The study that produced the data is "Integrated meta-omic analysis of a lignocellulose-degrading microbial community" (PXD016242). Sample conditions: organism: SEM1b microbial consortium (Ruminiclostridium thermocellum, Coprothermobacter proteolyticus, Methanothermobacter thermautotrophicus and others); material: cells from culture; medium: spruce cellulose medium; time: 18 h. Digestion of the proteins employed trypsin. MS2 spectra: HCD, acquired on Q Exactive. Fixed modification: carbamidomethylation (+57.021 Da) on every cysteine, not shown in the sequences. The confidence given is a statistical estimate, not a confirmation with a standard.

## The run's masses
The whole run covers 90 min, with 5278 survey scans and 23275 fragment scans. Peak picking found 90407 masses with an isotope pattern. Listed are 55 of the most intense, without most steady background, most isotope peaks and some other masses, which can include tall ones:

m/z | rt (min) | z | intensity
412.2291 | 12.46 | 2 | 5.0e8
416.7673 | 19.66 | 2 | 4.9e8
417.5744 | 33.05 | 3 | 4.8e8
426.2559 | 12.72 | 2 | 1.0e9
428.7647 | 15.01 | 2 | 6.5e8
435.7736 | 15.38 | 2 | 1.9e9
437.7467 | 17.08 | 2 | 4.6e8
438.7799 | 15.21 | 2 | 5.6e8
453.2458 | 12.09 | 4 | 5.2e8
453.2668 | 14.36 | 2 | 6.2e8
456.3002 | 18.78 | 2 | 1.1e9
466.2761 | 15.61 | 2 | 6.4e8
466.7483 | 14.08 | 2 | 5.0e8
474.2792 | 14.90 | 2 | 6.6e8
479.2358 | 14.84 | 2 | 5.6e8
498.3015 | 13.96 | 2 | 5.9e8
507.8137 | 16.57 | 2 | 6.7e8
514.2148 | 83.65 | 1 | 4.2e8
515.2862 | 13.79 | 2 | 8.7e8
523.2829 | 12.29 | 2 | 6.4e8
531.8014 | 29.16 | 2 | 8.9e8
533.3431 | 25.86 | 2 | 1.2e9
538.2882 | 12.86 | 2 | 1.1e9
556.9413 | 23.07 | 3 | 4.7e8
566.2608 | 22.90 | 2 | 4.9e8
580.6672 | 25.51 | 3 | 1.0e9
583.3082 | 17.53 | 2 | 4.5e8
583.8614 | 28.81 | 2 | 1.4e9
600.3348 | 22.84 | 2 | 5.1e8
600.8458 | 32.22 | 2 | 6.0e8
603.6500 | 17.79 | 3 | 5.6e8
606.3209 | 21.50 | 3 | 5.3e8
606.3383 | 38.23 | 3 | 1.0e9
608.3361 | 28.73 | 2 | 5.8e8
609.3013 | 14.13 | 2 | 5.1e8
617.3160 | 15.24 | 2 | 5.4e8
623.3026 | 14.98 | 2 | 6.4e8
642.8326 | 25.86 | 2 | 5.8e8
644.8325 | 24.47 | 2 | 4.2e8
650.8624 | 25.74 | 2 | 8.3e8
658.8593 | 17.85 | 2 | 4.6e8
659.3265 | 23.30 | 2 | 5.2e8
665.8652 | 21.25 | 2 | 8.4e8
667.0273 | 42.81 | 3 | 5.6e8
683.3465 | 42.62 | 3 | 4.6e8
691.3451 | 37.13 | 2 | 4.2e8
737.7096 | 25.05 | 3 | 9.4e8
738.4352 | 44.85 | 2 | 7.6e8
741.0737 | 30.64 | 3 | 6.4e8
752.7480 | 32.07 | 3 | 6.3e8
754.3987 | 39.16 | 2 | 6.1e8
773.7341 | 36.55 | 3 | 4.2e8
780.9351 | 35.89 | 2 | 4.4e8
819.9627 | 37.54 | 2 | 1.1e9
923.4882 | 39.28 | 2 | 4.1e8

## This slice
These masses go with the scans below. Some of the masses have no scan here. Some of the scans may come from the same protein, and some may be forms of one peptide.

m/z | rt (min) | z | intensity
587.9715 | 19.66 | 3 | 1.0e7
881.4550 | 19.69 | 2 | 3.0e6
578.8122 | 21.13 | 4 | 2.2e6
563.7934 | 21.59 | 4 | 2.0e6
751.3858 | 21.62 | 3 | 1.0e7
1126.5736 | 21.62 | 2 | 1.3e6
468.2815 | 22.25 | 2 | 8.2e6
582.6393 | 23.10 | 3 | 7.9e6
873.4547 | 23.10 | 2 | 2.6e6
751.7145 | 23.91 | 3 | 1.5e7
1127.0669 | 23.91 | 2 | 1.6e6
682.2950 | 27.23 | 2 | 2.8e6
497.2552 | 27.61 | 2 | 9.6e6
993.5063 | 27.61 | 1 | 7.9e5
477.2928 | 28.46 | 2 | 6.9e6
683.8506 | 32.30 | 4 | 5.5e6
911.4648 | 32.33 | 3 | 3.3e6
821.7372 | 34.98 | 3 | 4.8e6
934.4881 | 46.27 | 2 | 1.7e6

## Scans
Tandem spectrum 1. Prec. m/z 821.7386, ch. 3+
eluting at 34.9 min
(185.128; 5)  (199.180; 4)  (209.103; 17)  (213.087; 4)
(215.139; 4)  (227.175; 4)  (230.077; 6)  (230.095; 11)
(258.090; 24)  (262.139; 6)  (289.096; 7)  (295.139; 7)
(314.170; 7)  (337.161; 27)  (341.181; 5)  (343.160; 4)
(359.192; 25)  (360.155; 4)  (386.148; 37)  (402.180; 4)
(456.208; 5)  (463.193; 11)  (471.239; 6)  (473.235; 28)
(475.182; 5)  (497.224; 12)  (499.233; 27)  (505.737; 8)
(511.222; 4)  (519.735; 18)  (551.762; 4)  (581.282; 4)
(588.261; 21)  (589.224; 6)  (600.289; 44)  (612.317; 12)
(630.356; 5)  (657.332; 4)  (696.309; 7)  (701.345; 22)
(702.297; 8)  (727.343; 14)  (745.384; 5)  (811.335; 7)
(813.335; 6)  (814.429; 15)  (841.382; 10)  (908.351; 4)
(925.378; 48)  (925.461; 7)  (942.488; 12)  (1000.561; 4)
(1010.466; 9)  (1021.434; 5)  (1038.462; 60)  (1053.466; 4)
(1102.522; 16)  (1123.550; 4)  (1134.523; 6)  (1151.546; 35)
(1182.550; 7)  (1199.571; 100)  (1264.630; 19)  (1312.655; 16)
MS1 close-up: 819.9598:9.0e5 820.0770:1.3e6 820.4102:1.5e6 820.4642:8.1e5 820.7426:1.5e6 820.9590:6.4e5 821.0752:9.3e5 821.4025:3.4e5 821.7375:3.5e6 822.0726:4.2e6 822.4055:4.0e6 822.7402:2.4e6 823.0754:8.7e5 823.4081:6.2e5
Interpreted peaks: 262.139 y2 +DK; 359.192 y3 +P; 473.235 y4 +N; 588.261 y5 +D; 701.345 y6 +I; 814.429 y7 +I; 942.488 y8 +Q; 1102.522 y9 +C; 551.762 y9²⁺; 1199.571 y10 +P; 600.289 y10²⁺; 1312.655 y11 +L; 209.103 b2 +AH; 337.161 b3 +Q; 581.282 b5 +PF; 696.309 b6 +D; 811.335 b7 +D; 925.378 b8 +N; 463.193 b8²⁺; 1038.462 b9 +L; 519.735 b9²⁺; 1151.546 b10 +L; 1264.630 b11 +L; 341.181 y3-H2O; 456.208 y4-NH3; 925.461 y8-NH3; 1182.550 y10-NH3; 908.351 b8-NH3; 1021.434 b9-NH3; 511.222 b9-NH3²⁺; 1134.523 b10-NH3; 1010.466 a9; 1123.550 a10; 199.180 int(LL-CO); 213.087 int(PD); 227.175 int(LL); 230.077 int(DN); 230.095 int(PC-CO); 258.090 int(PC); 289.096 int(CQ); 343.160 int(DNL); 360.155 int(PFD); 386.148 int(PCQ); 402.180 int(CQI); 475.182 int(PFDD); 499.233 int(LPCQ); 589.224 int(PFDDN); 612.317 int(PCQII); 727.343 int(PCQIID)
Likeliest peptide: AHQPFDDNLLLPCQIIDNPDK [99%]

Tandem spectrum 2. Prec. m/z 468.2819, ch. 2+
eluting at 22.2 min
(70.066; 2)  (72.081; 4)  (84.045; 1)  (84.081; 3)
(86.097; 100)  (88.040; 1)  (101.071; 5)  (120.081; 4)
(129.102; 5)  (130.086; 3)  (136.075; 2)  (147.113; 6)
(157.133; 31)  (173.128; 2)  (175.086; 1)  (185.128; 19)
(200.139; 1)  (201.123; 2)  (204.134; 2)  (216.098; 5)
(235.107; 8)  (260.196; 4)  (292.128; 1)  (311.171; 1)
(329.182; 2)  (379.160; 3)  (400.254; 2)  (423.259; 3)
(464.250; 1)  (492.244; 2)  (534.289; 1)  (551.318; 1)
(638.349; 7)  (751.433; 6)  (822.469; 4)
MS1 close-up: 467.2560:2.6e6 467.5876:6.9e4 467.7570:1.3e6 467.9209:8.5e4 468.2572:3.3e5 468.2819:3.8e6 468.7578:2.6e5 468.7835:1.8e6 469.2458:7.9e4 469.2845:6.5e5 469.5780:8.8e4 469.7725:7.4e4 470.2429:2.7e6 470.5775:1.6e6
Interpreted peaks: 147.113 y1 +K; 260.196 y2 +L; 423.259 y3 +Y; 551.318 y4 +Q; 638.349 y5 +S; 751.433 y6 +L; 822.469 y7 +A; 185.128 b2 +LA; 129.102 y1-H2O; 130.086 y1-NH3; 534.289 y4-NH3; 157.133 a2; 173.128 int(LS-CO); 201.123 int(LS); 216.098 int(SQ); 292.128 int(QY); 311.171 int(LSQ-H2O); 329.182 int(LSQ); 379.160 int(SQY); 492.244 int(LSQY); 84.045 imm Q-NH3; 84.081 imm K-NH3; 86.097 imm L/I; 101.071 imm Q; 136.075 imm Y
Likeliest peptide: LALSQYLK [99%]

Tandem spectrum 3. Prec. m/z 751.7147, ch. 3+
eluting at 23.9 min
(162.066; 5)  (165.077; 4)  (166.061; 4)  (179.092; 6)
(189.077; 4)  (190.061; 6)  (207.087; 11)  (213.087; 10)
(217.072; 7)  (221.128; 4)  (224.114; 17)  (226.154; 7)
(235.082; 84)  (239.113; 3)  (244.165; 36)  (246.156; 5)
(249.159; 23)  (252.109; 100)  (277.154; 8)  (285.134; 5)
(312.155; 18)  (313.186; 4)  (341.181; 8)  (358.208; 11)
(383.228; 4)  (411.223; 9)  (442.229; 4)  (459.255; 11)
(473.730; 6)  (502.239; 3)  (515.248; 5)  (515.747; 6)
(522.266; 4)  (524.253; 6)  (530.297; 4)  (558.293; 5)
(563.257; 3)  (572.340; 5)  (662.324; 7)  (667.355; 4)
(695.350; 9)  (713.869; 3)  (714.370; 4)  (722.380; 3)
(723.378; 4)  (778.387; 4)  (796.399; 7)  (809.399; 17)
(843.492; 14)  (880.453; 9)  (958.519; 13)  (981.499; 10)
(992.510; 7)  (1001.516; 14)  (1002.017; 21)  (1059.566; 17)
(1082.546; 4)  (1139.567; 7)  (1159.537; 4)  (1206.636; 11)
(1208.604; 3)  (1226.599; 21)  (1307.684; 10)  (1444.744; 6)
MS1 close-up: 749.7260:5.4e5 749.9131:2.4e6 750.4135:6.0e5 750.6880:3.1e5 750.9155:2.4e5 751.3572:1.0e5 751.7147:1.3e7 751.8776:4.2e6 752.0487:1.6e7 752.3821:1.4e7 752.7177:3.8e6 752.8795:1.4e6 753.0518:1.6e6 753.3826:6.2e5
Interpreted peaks: 244.165 y2 +PK; 358.208 y3 +N; 459.255 y4 +T; 572.340 y5 +L; 843.492 y8 +GTL; 958.519 y9 +N[Deamidated]; 1059.566 y10 +T; 1206.636 y11 +F; 1307.684 y12 +T; 1444.744 y13 +H; 1001.516 y18²⁺; 252.109 b2 +NH; 563.257 b5 +PDV; 662.324 b6 +V; 809.399 b7 +F; 473.730 b8²⁺ +H; 524.253 b9²⁺ +T; 226.154 y2-H2O; 341.181 y3-NH3; 442.229 y4-NH3; 221.128 y4-H2O²⁺; 713.869 y13-H2O²⁺; 992.510 y18-H2O²⁺; 235.082 b2-NH3; 515.248 b9-H2O²⁺; 224.114 a2; 213.087 int(PD); 239.113 int(HT); 285.134 int(FH); 312.155 int(PDV); 411.223 int(PDVV); 558.293 int(PDVVF); 695.350 int(PDVVFH); 515.747 b9-H2O²⁺ 13C; 714.370 y13-H2O²⁺ 13C; 1002.017 y18²⁺ 13C
Likeliest peptide: NHPDVVFHTFTN[Deamidated]GTLLTNPK [99%]

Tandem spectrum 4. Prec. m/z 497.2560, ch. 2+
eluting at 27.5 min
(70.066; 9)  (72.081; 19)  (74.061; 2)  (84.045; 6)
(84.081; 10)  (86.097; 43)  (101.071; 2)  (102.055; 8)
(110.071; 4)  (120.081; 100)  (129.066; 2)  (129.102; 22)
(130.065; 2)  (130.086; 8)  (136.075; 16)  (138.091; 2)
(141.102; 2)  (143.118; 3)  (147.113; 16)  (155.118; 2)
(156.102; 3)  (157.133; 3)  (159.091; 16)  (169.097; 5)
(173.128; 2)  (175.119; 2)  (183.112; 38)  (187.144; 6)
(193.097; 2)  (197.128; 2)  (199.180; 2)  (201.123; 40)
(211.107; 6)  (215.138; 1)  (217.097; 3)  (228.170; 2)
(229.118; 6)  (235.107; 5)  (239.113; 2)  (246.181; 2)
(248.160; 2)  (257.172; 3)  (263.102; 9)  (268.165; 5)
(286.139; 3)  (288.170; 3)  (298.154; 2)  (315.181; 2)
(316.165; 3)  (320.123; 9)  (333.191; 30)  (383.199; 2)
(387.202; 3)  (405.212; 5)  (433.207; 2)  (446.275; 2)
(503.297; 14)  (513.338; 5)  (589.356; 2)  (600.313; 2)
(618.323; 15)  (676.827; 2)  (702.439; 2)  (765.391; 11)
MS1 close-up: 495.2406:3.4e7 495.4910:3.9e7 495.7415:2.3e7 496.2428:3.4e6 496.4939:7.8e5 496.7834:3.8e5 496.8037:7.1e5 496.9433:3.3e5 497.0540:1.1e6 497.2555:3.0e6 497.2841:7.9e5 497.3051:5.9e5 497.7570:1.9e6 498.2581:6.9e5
Interpreted peaks: 147.113 y1 +K; 333.191 y2 +W; 446.275 y3 +I; 503.297 y4 +G; 618.323 y5 +D; 765.391 y6 +F; 383.199 y6²⁺; 229.118 b2 +EV; 129.102 y1-H2O; 130.086 y1-NH3; 315.181 y2-H2O; 316.165 y2-NH3; 600.313 y5-H2O; 211.107 b2-H2O; 102.055 a1; 201.123 a2; 235.107 int(FD-CO); 263.102 int(FD); 286.139 int(DGI); 320.123 int(FDG); 433.207 int(FDGI); 72.081 imm V; 84.045 imm E-H2O; 84.081 imm K-NH3; 86.097 imm L/I; 120.081 imm F; 159.091 imm W
Likeliest peptide: EVFDGIWK [99%]

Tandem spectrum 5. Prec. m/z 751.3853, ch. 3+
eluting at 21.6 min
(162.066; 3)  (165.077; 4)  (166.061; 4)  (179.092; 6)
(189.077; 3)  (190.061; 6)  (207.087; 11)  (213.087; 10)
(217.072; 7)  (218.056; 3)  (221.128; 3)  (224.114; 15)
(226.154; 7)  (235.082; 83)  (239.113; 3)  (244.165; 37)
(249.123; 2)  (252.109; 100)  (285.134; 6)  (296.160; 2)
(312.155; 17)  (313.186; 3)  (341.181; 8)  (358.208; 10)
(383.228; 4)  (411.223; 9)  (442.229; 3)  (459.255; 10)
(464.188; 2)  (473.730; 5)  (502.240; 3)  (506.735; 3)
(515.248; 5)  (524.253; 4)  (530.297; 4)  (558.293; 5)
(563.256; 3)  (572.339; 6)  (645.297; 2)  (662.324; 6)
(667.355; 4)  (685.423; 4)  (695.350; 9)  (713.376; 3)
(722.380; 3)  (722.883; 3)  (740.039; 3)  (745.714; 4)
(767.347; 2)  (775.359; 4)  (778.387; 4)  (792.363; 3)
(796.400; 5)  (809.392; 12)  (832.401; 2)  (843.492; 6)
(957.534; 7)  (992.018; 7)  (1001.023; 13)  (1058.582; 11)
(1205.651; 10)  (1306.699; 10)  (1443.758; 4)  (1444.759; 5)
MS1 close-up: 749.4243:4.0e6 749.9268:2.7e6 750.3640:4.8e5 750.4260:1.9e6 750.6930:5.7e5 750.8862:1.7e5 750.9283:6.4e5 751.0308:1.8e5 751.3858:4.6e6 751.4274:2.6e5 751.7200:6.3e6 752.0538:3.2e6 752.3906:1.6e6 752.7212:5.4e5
Relative to scan 3, this peptide measures about 0.99 Da lighter. The peaks in common include scan 3's b7, b8²⁺, b9²⁺, y2, y3, y4, y5 and y8. Shifted by that mass: that scan's y9 to 957.534, y10 to 1058.582, y11 to 1205.651, y12 to 1306.699, y13 to 1443.758.
Interpreted peaks: 244.165 y2 +PK; 358.208 y3 +N; 459.255 y4 +T; 572.339 y5 +L; 685.423 y6 +L; 843.492 y8 +GT; 957.534 y9 +N; 1058.582 y10 +T; 1205.651 y11 +F; 1306.699 y12 +T; 1443.758 y13 +H; 722.380 y13²⁺; 1001.023 y18²⁺; 252.109 b2 +NH; 464.188 b4 +PD; 563.256 b5 +V; 662.324 b6 +V; 809.392 b7 +F; 473.730 b8²⁺ +H; 524.253 b9²⁺ +T; 226.154 y2-H2O; 341.181 y3-NH3; 442.229 y4-NH3; 221.128 y4-H2O²⁺; 713.376 y13-H2O²⁺; 992.018 y18-H2O²⁺; 235.082 b2-NH3; 645.297 b6-NH3; 792.363 b7-NH3; 515.248 b9-H2O²⁺; 775.359 b14-H2O²⁺; 832.401 b15-NH3²⁺; 224.114 a2; 745.714 precursor-NH3³⁺; 213.087 int(PD); 239.113 int(HT); 249.123 int(TF); 285.134 int(FH); 312.155 int(PDV); 411.223 int(PDVV); 558.293 int(PDVVF); 695.350 int(PDVVFH); 722.883 y13²⁺ 13C; 1444.759 y13 13C
Likeliest peptide: NHPDVVFHTFTNGTLLTNPK [99%]

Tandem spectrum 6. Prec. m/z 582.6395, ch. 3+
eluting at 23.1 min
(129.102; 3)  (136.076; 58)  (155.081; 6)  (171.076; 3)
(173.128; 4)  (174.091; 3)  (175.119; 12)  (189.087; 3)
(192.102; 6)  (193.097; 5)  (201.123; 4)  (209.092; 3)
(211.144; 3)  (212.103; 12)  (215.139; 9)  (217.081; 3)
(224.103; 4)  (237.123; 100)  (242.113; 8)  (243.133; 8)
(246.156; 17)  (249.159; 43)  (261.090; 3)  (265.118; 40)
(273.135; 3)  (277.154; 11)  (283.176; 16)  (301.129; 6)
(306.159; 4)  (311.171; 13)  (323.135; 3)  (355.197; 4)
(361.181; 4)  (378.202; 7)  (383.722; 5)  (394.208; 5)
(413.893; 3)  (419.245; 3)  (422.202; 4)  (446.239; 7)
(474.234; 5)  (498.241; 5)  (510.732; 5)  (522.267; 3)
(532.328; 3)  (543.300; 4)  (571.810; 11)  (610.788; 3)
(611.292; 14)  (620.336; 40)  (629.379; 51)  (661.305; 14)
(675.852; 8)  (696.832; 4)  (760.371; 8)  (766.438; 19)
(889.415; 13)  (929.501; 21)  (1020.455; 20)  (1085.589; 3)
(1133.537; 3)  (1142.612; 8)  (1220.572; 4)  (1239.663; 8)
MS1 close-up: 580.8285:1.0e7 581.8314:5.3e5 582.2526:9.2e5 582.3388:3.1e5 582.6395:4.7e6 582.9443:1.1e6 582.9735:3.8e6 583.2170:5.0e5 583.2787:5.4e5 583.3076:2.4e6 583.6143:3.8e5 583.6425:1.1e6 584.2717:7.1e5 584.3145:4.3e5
Interpreted peaks: 175.119 y1 +R; 306.159 y2 +M; 419.245 y3 +I; 532.328 y4 +L; 629.379 y5 +P; 766.438 y6 +H; 383.722 y6²⁺; 929.501 y7 +Y; 1085.589 y9 +GV; 543.300 y9²⁺; 1142.612 y10 +G; 571.810 y10²⁺; 1239.663 y11 +P; 620.336 y11²⁺; 265.118 b2 +TY; 378.202 b3 +L; 675.852 y12-H2O²⁺; 237.123 a2; 155.081 int(PG); 211.144 int(PL); 212.103 int(PGG); 215.139 int(LE-CO); 243.133 int(LE); 249.159 int(YL-CO); 273.135 int(YH-CO); 277.154 int(YL); 301.129 int(YH); 311.171 int(PGGV); 474.234 int(PGGVY); 611.292 int(PGGVYH); 136.076 imm Y
Likeliest peptide: TYLEPGGVYHPLIMR [99%]

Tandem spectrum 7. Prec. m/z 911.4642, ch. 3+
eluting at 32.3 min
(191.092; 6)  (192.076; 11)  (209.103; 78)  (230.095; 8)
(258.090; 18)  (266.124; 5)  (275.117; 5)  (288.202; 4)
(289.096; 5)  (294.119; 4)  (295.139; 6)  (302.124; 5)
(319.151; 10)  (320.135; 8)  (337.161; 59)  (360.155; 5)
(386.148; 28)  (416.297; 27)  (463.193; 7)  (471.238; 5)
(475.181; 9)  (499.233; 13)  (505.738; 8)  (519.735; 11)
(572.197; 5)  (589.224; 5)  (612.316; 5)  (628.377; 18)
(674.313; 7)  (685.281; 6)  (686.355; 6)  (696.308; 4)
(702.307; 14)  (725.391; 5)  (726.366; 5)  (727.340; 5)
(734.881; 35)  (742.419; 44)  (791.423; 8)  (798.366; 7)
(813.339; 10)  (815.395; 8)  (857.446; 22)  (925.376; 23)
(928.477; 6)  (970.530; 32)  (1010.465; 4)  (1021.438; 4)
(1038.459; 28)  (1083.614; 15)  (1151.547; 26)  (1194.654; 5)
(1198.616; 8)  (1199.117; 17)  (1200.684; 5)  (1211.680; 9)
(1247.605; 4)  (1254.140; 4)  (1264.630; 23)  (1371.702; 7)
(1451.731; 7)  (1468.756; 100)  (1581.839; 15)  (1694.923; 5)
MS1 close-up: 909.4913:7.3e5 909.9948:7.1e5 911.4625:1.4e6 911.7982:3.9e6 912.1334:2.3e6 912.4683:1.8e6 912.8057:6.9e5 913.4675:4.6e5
Relative to scan 1, this peptide measures about 269.18 Da heavier. Shared peaks include scan 1's b3, b6, b8, b8²⁺, b9, b9²⁺, b10 and b11. Shifted by that mass: that scan's y3 to 628.377 (y5 here), y4 to 742.419 (y6 here), y5 to 857.446 (y7 here), y6 to 970.530 (y8 here), y7 to 1083.614 (y9 here).
Interpreted peaks: 288.202 y2 +LR; 416.297 y3 +K; 628.377 y5 +PD; 742.419 y6 +N; 857.446 y7 +D; 970.530 y8 +I; 1083.614 y9 +I; 1211.680 y10 +Q; 1371.702 y11 +C; 686.355 y11²⁺; 1468.756 y12 +P; 734.881 y12²⁺; 1581.839 y13 +L; 791.423 y13²⁺; 1694.923 y14 +L; 1198.616 y20²⁺; 209.103 b2 +AH; 337.161 b3 +Q; 696.308 b6 +PFD; 925.376 b8 +DN; 463.193 b8²⁺; 1038.459 b9 +L; 519.735 b9²⁺; 1151.547 b10 +L; 1264.630 b11 +L; 725.391 y6-NH3; 1194.654 y10-NH3; 1451.731 y12-NH3; 726.366 y12-NH3²⁺; 1254.140 y21-NH3²⁺; 191.092 b2-H2O; 319.151 b3-H2O; 320.135 b3-NH3; 1021.438 b9-NH3; 1247.605 b11-NH3; 1010.465 a9; 230.095 int(PC-CO); 258.090 int(PC); 266.124 int(HQ); 289.096 int(CQ); 360.155 int(PFD); 386.148 int(PCQ); 475.181 int(PFDD); 499.233 int(LPCQ); 589.224 int(PFDDN); 612.316 int(PCQII); 702.307 int(PFDDNL); 727.340 int(PCQIID); 1199.117 y20²⁺ 13C
Likeliest peptide: AHQPFDDNLLLPCQIIDNPDKLR [99%]

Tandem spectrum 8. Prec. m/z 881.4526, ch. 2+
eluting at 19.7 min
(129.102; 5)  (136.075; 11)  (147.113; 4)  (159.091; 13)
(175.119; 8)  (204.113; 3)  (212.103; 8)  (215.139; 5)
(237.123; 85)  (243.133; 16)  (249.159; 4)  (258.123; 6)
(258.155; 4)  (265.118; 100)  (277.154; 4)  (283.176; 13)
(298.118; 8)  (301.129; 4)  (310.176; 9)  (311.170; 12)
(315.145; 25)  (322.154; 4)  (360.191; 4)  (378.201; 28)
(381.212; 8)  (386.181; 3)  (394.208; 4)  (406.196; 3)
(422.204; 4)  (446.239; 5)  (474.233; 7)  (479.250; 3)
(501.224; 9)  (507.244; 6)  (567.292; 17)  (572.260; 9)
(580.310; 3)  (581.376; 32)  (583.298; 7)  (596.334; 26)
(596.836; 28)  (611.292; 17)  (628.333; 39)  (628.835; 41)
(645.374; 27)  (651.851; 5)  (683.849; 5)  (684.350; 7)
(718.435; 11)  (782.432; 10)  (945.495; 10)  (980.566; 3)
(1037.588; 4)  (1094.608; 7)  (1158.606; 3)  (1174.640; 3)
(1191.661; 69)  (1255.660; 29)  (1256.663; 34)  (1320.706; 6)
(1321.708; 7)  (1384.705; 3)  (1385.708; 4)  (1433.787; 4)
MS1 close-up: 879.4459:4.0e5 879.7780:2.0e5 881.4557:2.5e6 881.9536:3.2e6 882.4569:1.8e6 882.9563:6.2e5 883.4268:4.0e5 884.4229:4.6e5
Compared with scan 6, the neutral mass is about 15.99 Da heavier. Shared peaks include scan 6's b2, b3 and y1. Moved by the same mass: that scan's y2 to 322.154, y5 to 645.374, y6 to 782.432, y7 to 945.495, y10 to 1158.606.
Interpreted peaks: 175.119 y1 +R; 322.154 y2 +M[Oxidation]; 645.374 y5 +PLI; 782.432 y6 +H; 945.495 y7 +Y; 1158.606 y10 +GGV; 1255.660 y11 +P; 628.333 y11²⁺; 1384.705 y12 +E; 265.118 b2 +TY; 378.201 b3 +L; 507.244 b4 +E; 258.155 y2-CH4SO; 581.376 y5-CH4SO; 718.435 y6-CH4SO; 980.566 y8-CH4SO; 1037.588 y9-CH4SO; 1094.608 y10-CH4SO; 1191.661 y11-CH4SO; 596.334 y11-CH4SO²⁺; 1320.706 y12-CH4SO; 683.849 y12-H2O²⁺; 1433.787 y13-CH4SO; 360.191 b3-H2O; 237.123 a2; 479.250 a4; 212.103 int(PGG); 215.139 int(LE-CO); 243.133 int(LE); 249.159 int(YL-CO); 277.154 int(YL); 301.129 int(YH); 311.170 int(PGGV); 406.196 int(YLE); 474.233 int(PGGVY); 611.292 int(PGGVYH); 136.075 imm Y; 596.836 y11-CH4SO²⁺ 13C; 628.835 y11²⁺ 13C; 684.350 y12-H2O²⁺ 13C; 1256.663 y11 13C; 1321.708 y12-CH4SO 13C; 1385.708 y12 13C
Likeliest peptide: TYLEPGGVYHPLIM[Oxidation]R [99%]

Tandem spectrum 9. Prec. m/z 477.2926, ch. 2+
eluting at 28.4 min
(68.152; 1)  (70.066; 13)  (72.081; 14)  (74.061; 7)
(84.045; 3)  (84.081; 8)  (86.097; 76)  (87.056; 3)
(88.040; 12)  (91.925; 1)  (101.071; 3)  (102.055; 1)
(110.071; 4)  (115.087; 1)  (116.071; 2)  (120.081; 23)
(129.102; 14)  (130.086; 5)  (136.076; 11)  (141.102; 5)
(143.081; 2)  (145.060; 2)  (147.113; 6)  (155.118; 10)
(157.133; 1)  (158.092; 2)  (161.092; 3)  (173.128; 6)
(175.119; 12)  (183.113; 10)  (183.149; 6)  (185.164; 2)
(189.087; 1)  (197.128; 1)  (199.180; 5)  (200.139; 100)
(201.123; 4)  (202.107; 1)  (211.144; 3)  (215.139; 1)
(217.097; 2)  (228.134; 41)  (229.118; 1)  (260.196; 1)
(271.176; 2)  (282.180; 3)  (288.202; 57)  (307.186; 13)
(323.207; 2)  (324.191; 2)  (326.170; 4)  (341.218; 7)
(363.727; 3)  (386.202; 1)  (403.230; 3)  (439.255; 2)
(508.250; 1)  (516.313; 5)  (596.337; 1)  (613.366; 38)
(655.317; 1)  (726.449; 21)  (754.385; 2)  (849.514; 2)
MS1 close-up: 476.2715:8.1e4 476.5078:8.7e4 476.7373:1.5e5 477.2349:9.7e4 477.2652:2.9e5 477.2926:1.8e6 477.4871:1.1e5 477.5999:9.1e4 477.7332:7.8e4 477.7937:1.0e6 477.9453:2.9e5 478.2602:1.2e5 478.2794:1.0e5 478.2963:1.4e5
Interpreted peaks: 175.119 y1 +R; 288.202 y2 +I; 403.230 y3 +D; 516.313 y4 +L; 613.366 y5 +P; 307.186 y5²⁺; 726.449 y6 +L; 363.727 y6²⁺; 228.134 b2 +NI; 341.218 b3 +L; 158.092 y1-NH3; 271.176 y2-NH3; 386.202 y3-NH3; 596.337 y5-NH3; 323.207 b3-H2O; 324.191 b3-NH3; 87.056 a1; 200.139 a2; 183.149 int(LP-CO); 201.123 int(LD-CO); 211.144 int(LP); 229.118 int(LD); 326.170 int(PLD); 439.255 int(LPLD); 70.066 imm P; 86.097 imm L/I; 88.040 imm D
Likeliest peptide: NILPLDIR [99%]

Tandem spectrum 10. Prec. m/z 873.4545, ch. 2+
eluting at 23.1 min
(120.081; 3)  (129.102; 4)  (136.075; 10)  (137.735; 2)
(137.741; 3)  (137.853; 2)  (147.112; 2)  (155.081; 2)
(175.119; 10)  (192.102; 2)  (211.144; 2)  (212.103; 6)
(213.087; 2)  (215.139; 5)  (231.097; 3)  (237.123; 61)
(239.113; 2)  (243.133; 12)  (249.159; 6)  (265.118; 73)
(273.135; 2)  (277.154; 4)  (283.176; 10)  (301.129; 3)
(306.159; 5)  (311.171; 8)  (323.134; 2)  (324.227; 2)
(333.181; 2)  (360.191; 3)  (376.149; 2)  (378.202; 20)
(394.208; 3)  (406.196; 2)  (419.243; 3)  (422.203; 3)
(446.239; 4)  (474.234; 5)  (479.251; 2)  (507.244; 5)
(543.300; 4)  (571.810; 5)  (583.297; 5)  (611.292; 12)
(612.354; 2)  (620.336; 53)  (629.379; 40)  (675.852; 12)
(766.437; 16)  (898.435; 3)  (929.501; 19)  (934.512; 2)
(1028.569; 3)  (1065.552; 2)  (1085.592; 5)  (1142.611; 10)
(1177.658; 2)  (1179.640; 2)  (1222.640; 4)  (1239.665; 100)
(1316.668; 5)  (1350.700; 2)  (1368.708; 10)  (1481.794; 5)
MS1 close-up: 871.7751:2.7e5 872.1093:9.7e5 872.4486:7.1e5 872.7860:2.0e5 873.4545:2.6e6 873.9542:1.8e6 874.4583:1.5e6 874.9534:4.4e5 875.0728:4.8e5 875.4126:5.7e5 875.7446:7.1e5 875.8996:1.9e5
Same neutral mass as scan 6, at another charge and at about the same time. Recurring here: that scan's y6, y7, y9, y9²⁺, y10, y10²⁺, y11 and y11²⁺.
Interpreted peaks: 175.119 y1 +R; 306.159 y2 +M; 419.243 y3 +I; 629.379 y5 +PL; 766.437 y6 +H; 929.501 y7 +Y; 1028.569 y8 +V; 1085.592 y9 +G; 543.300 y9²⁺; 1142.611 y10 +G; 571.810 y10²⁺; 1239.665 y11 +P; 620.336 y11²⁺; 1368.708 y12 +E; 1481.794 y13 +L; 265.118 b2 +TY; 378.202 b3 +L; 507.244 b4 +E; 612.354 y5-NH3; 1222.640 y11-NH3; 1350.700 y12-H2O; 675.852 y12-H2O²⁺; 360.191 b3-H2O; 237.123 a2; 479.251 a4; 155.081 int(PG); 211.144 int(PL); 212.103 int(PGG); 215.139 int(LE-CO); 243.133 int(LE); 249.159 int(YL-CO); 273.135 int(YH-CO); 277.154 int(YL); 301.129 int(YH); 311.171 int(PGGV); 324.227 int(PLI); 406.196 int(YLE); 474.234 int(PGGVY); 611.292 int(PGGVYH); 136.075 imm Y
Likeliest peptide: TYLEPGGVYHPLIMR [99%]

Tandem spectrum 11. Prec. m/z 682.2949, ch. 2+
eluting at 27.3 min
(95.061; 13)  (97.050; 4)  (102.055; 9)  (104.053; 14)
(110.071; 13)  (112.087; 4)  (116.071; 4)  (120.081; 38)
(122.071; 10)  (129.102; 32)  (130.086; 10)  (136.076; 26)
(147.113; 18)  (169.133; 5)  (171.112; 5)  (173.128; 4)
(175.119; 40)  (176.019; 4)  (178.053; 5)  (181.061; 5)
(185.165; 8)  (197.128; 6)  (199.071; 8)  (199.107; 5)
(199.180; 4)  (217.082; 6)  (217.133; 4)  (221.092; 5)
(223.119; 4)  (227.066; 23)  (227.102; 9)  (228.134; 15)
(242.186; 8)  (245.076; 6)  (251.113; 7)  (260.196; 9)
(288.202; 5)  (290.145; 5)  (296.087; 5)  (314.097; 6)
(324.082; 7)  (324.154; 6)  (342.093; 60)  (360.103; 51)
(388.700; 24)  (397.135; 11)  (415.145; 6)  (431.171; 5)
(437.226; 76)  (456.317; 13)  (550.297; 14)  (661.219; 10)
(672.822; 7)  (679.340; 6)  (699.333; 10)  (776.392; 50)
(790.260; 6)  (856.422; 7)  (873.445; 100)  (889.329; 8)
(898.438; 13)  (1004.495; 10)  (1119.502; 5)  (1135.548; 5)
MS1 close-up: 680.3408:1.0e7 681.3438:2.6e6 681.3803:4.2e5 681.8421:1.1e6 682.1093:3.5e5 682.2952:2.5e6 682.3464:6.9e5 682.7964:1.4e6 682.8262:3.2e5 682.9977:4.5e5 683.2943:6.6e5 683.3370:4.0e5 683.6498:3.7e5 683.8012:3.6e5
Interpreted peaks: 175.119 y1 +R; 290.145 y2 +D; 550.297 y4 +LF; 679.340 y5 +E; 776.392 y6 +P; 388.700 y6²⁺; 873.445 y7 +P; 437.226 y7²⁺; 1004.495 y8 +M; 1119.502 y9 +D; 245.076 b2 +ED; 360.103 b3 +D; 856.422 y7-NH3; 227.066 b2-H2O; 342.093 b3-H2O; 102.055 a1; 217.082 a2; 199.107 int(PE-CO); 227.102 int(PE); 324.154 int(PPE); 699.333 int(PPELFD); 104.053 imm M; 112.087 imm R-NH3; 120.081 imm F
Likeliest peptide: EDDMPPELFDR [99%]

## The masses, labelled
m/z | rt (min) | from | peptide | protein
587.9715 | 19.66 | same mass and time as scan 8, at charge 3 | TYLEPGGVYHPLIM[Oxidation]R | Fe-S oxidoreductase (B5Y9U8)
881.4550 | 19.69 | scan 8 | TYLEPGGVYHPLIM[Oxidation]R | Fe-S oxidoreductase (B5Y9U8)
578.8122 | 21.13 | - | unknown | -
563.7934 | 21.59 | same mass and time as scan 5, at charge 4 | NHPDVVFHTFTNGTLLTNPK | Fe-S oxidoreductase (B5Y9U8)
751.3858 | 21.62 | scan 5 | NHPDVVFHTFTNGTLLTNPK | Fe-S oxidoreductase (B5Y9U8)
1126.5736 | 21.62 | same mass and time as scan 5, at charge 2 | NHPDVVFHTFTNGTLLTNPK | Fe-S oxidoreductase (B5Y9U8)
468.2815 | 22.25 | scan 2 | LALSQYLK | Forkhead-associated protein (A3DF37)
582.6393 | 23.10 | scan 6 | TYLEPGGVYHPLIMR | Fe-S oxidoreductase (B5Y9U8)
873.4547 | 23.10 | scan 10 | TYLEPGGVYHPLIMR | Fe-S oxidoreductase (B5Y9U8)
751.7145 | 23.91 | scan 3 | NHPDVVFHTFTN[Deamidated]GTLLTNPK | Fe-S oxidoreductase (B5Y9U8)
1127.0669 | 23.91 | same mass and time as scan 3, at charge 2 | NHPDVVFHTFTN[Deamidated]GTLLTNPK | Fe-S oxidoreductase (B5Y9U8)
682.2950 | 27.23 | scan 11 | EDDMPPELFDR | Fe-S oxidoreductase (B5Y9U8)
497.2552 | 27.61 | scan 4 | EVFDGIWK | Fe-S oxidoreductase (B5Y9U8)
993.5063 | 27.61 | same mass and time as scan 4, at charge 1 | EVFDGIWK | Fe-S oxidoreductase (B5Y9U8)
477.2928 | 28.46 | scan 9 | NILPLDIR | Forkhead-associated protein (A3DF37)
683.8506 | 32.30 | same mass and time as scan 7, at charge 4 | AHQPFDDNLLLPCQIIDNPDKLR | Fe-S oxidoreductase (B5Y9U8)
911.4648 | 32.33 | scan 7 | AHQPFDDNLLLPCQIIDNPDKLR | Fe-S oxidoreductase (B5Y9U8)
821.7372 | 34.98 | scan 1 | AHQPFDDNLLLPCQIIDNPDK | Fe-S oxidoreductase (B5Y9U8)
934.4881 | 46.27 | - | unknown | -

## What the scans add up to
- Scans 1, 3, 4, 5, 6, 7, 8, 10 and 11: 6 peptides of Fe-S oxidoreductase (COPRO5265_1239, B5Y9U8, Coprothermobacter proteolyticus). These scans cover residues 51-65, 132-142, 174-193, 376-398 and 435-442 of its 477 residues.
- Scans 2 and 9: 2 peptides of Forkhead-associated protein (Cthe_1334, A3DF37, Acetivibrio thermocellus). These scans cover residues 47-54 and 70-77 of its 520 residues.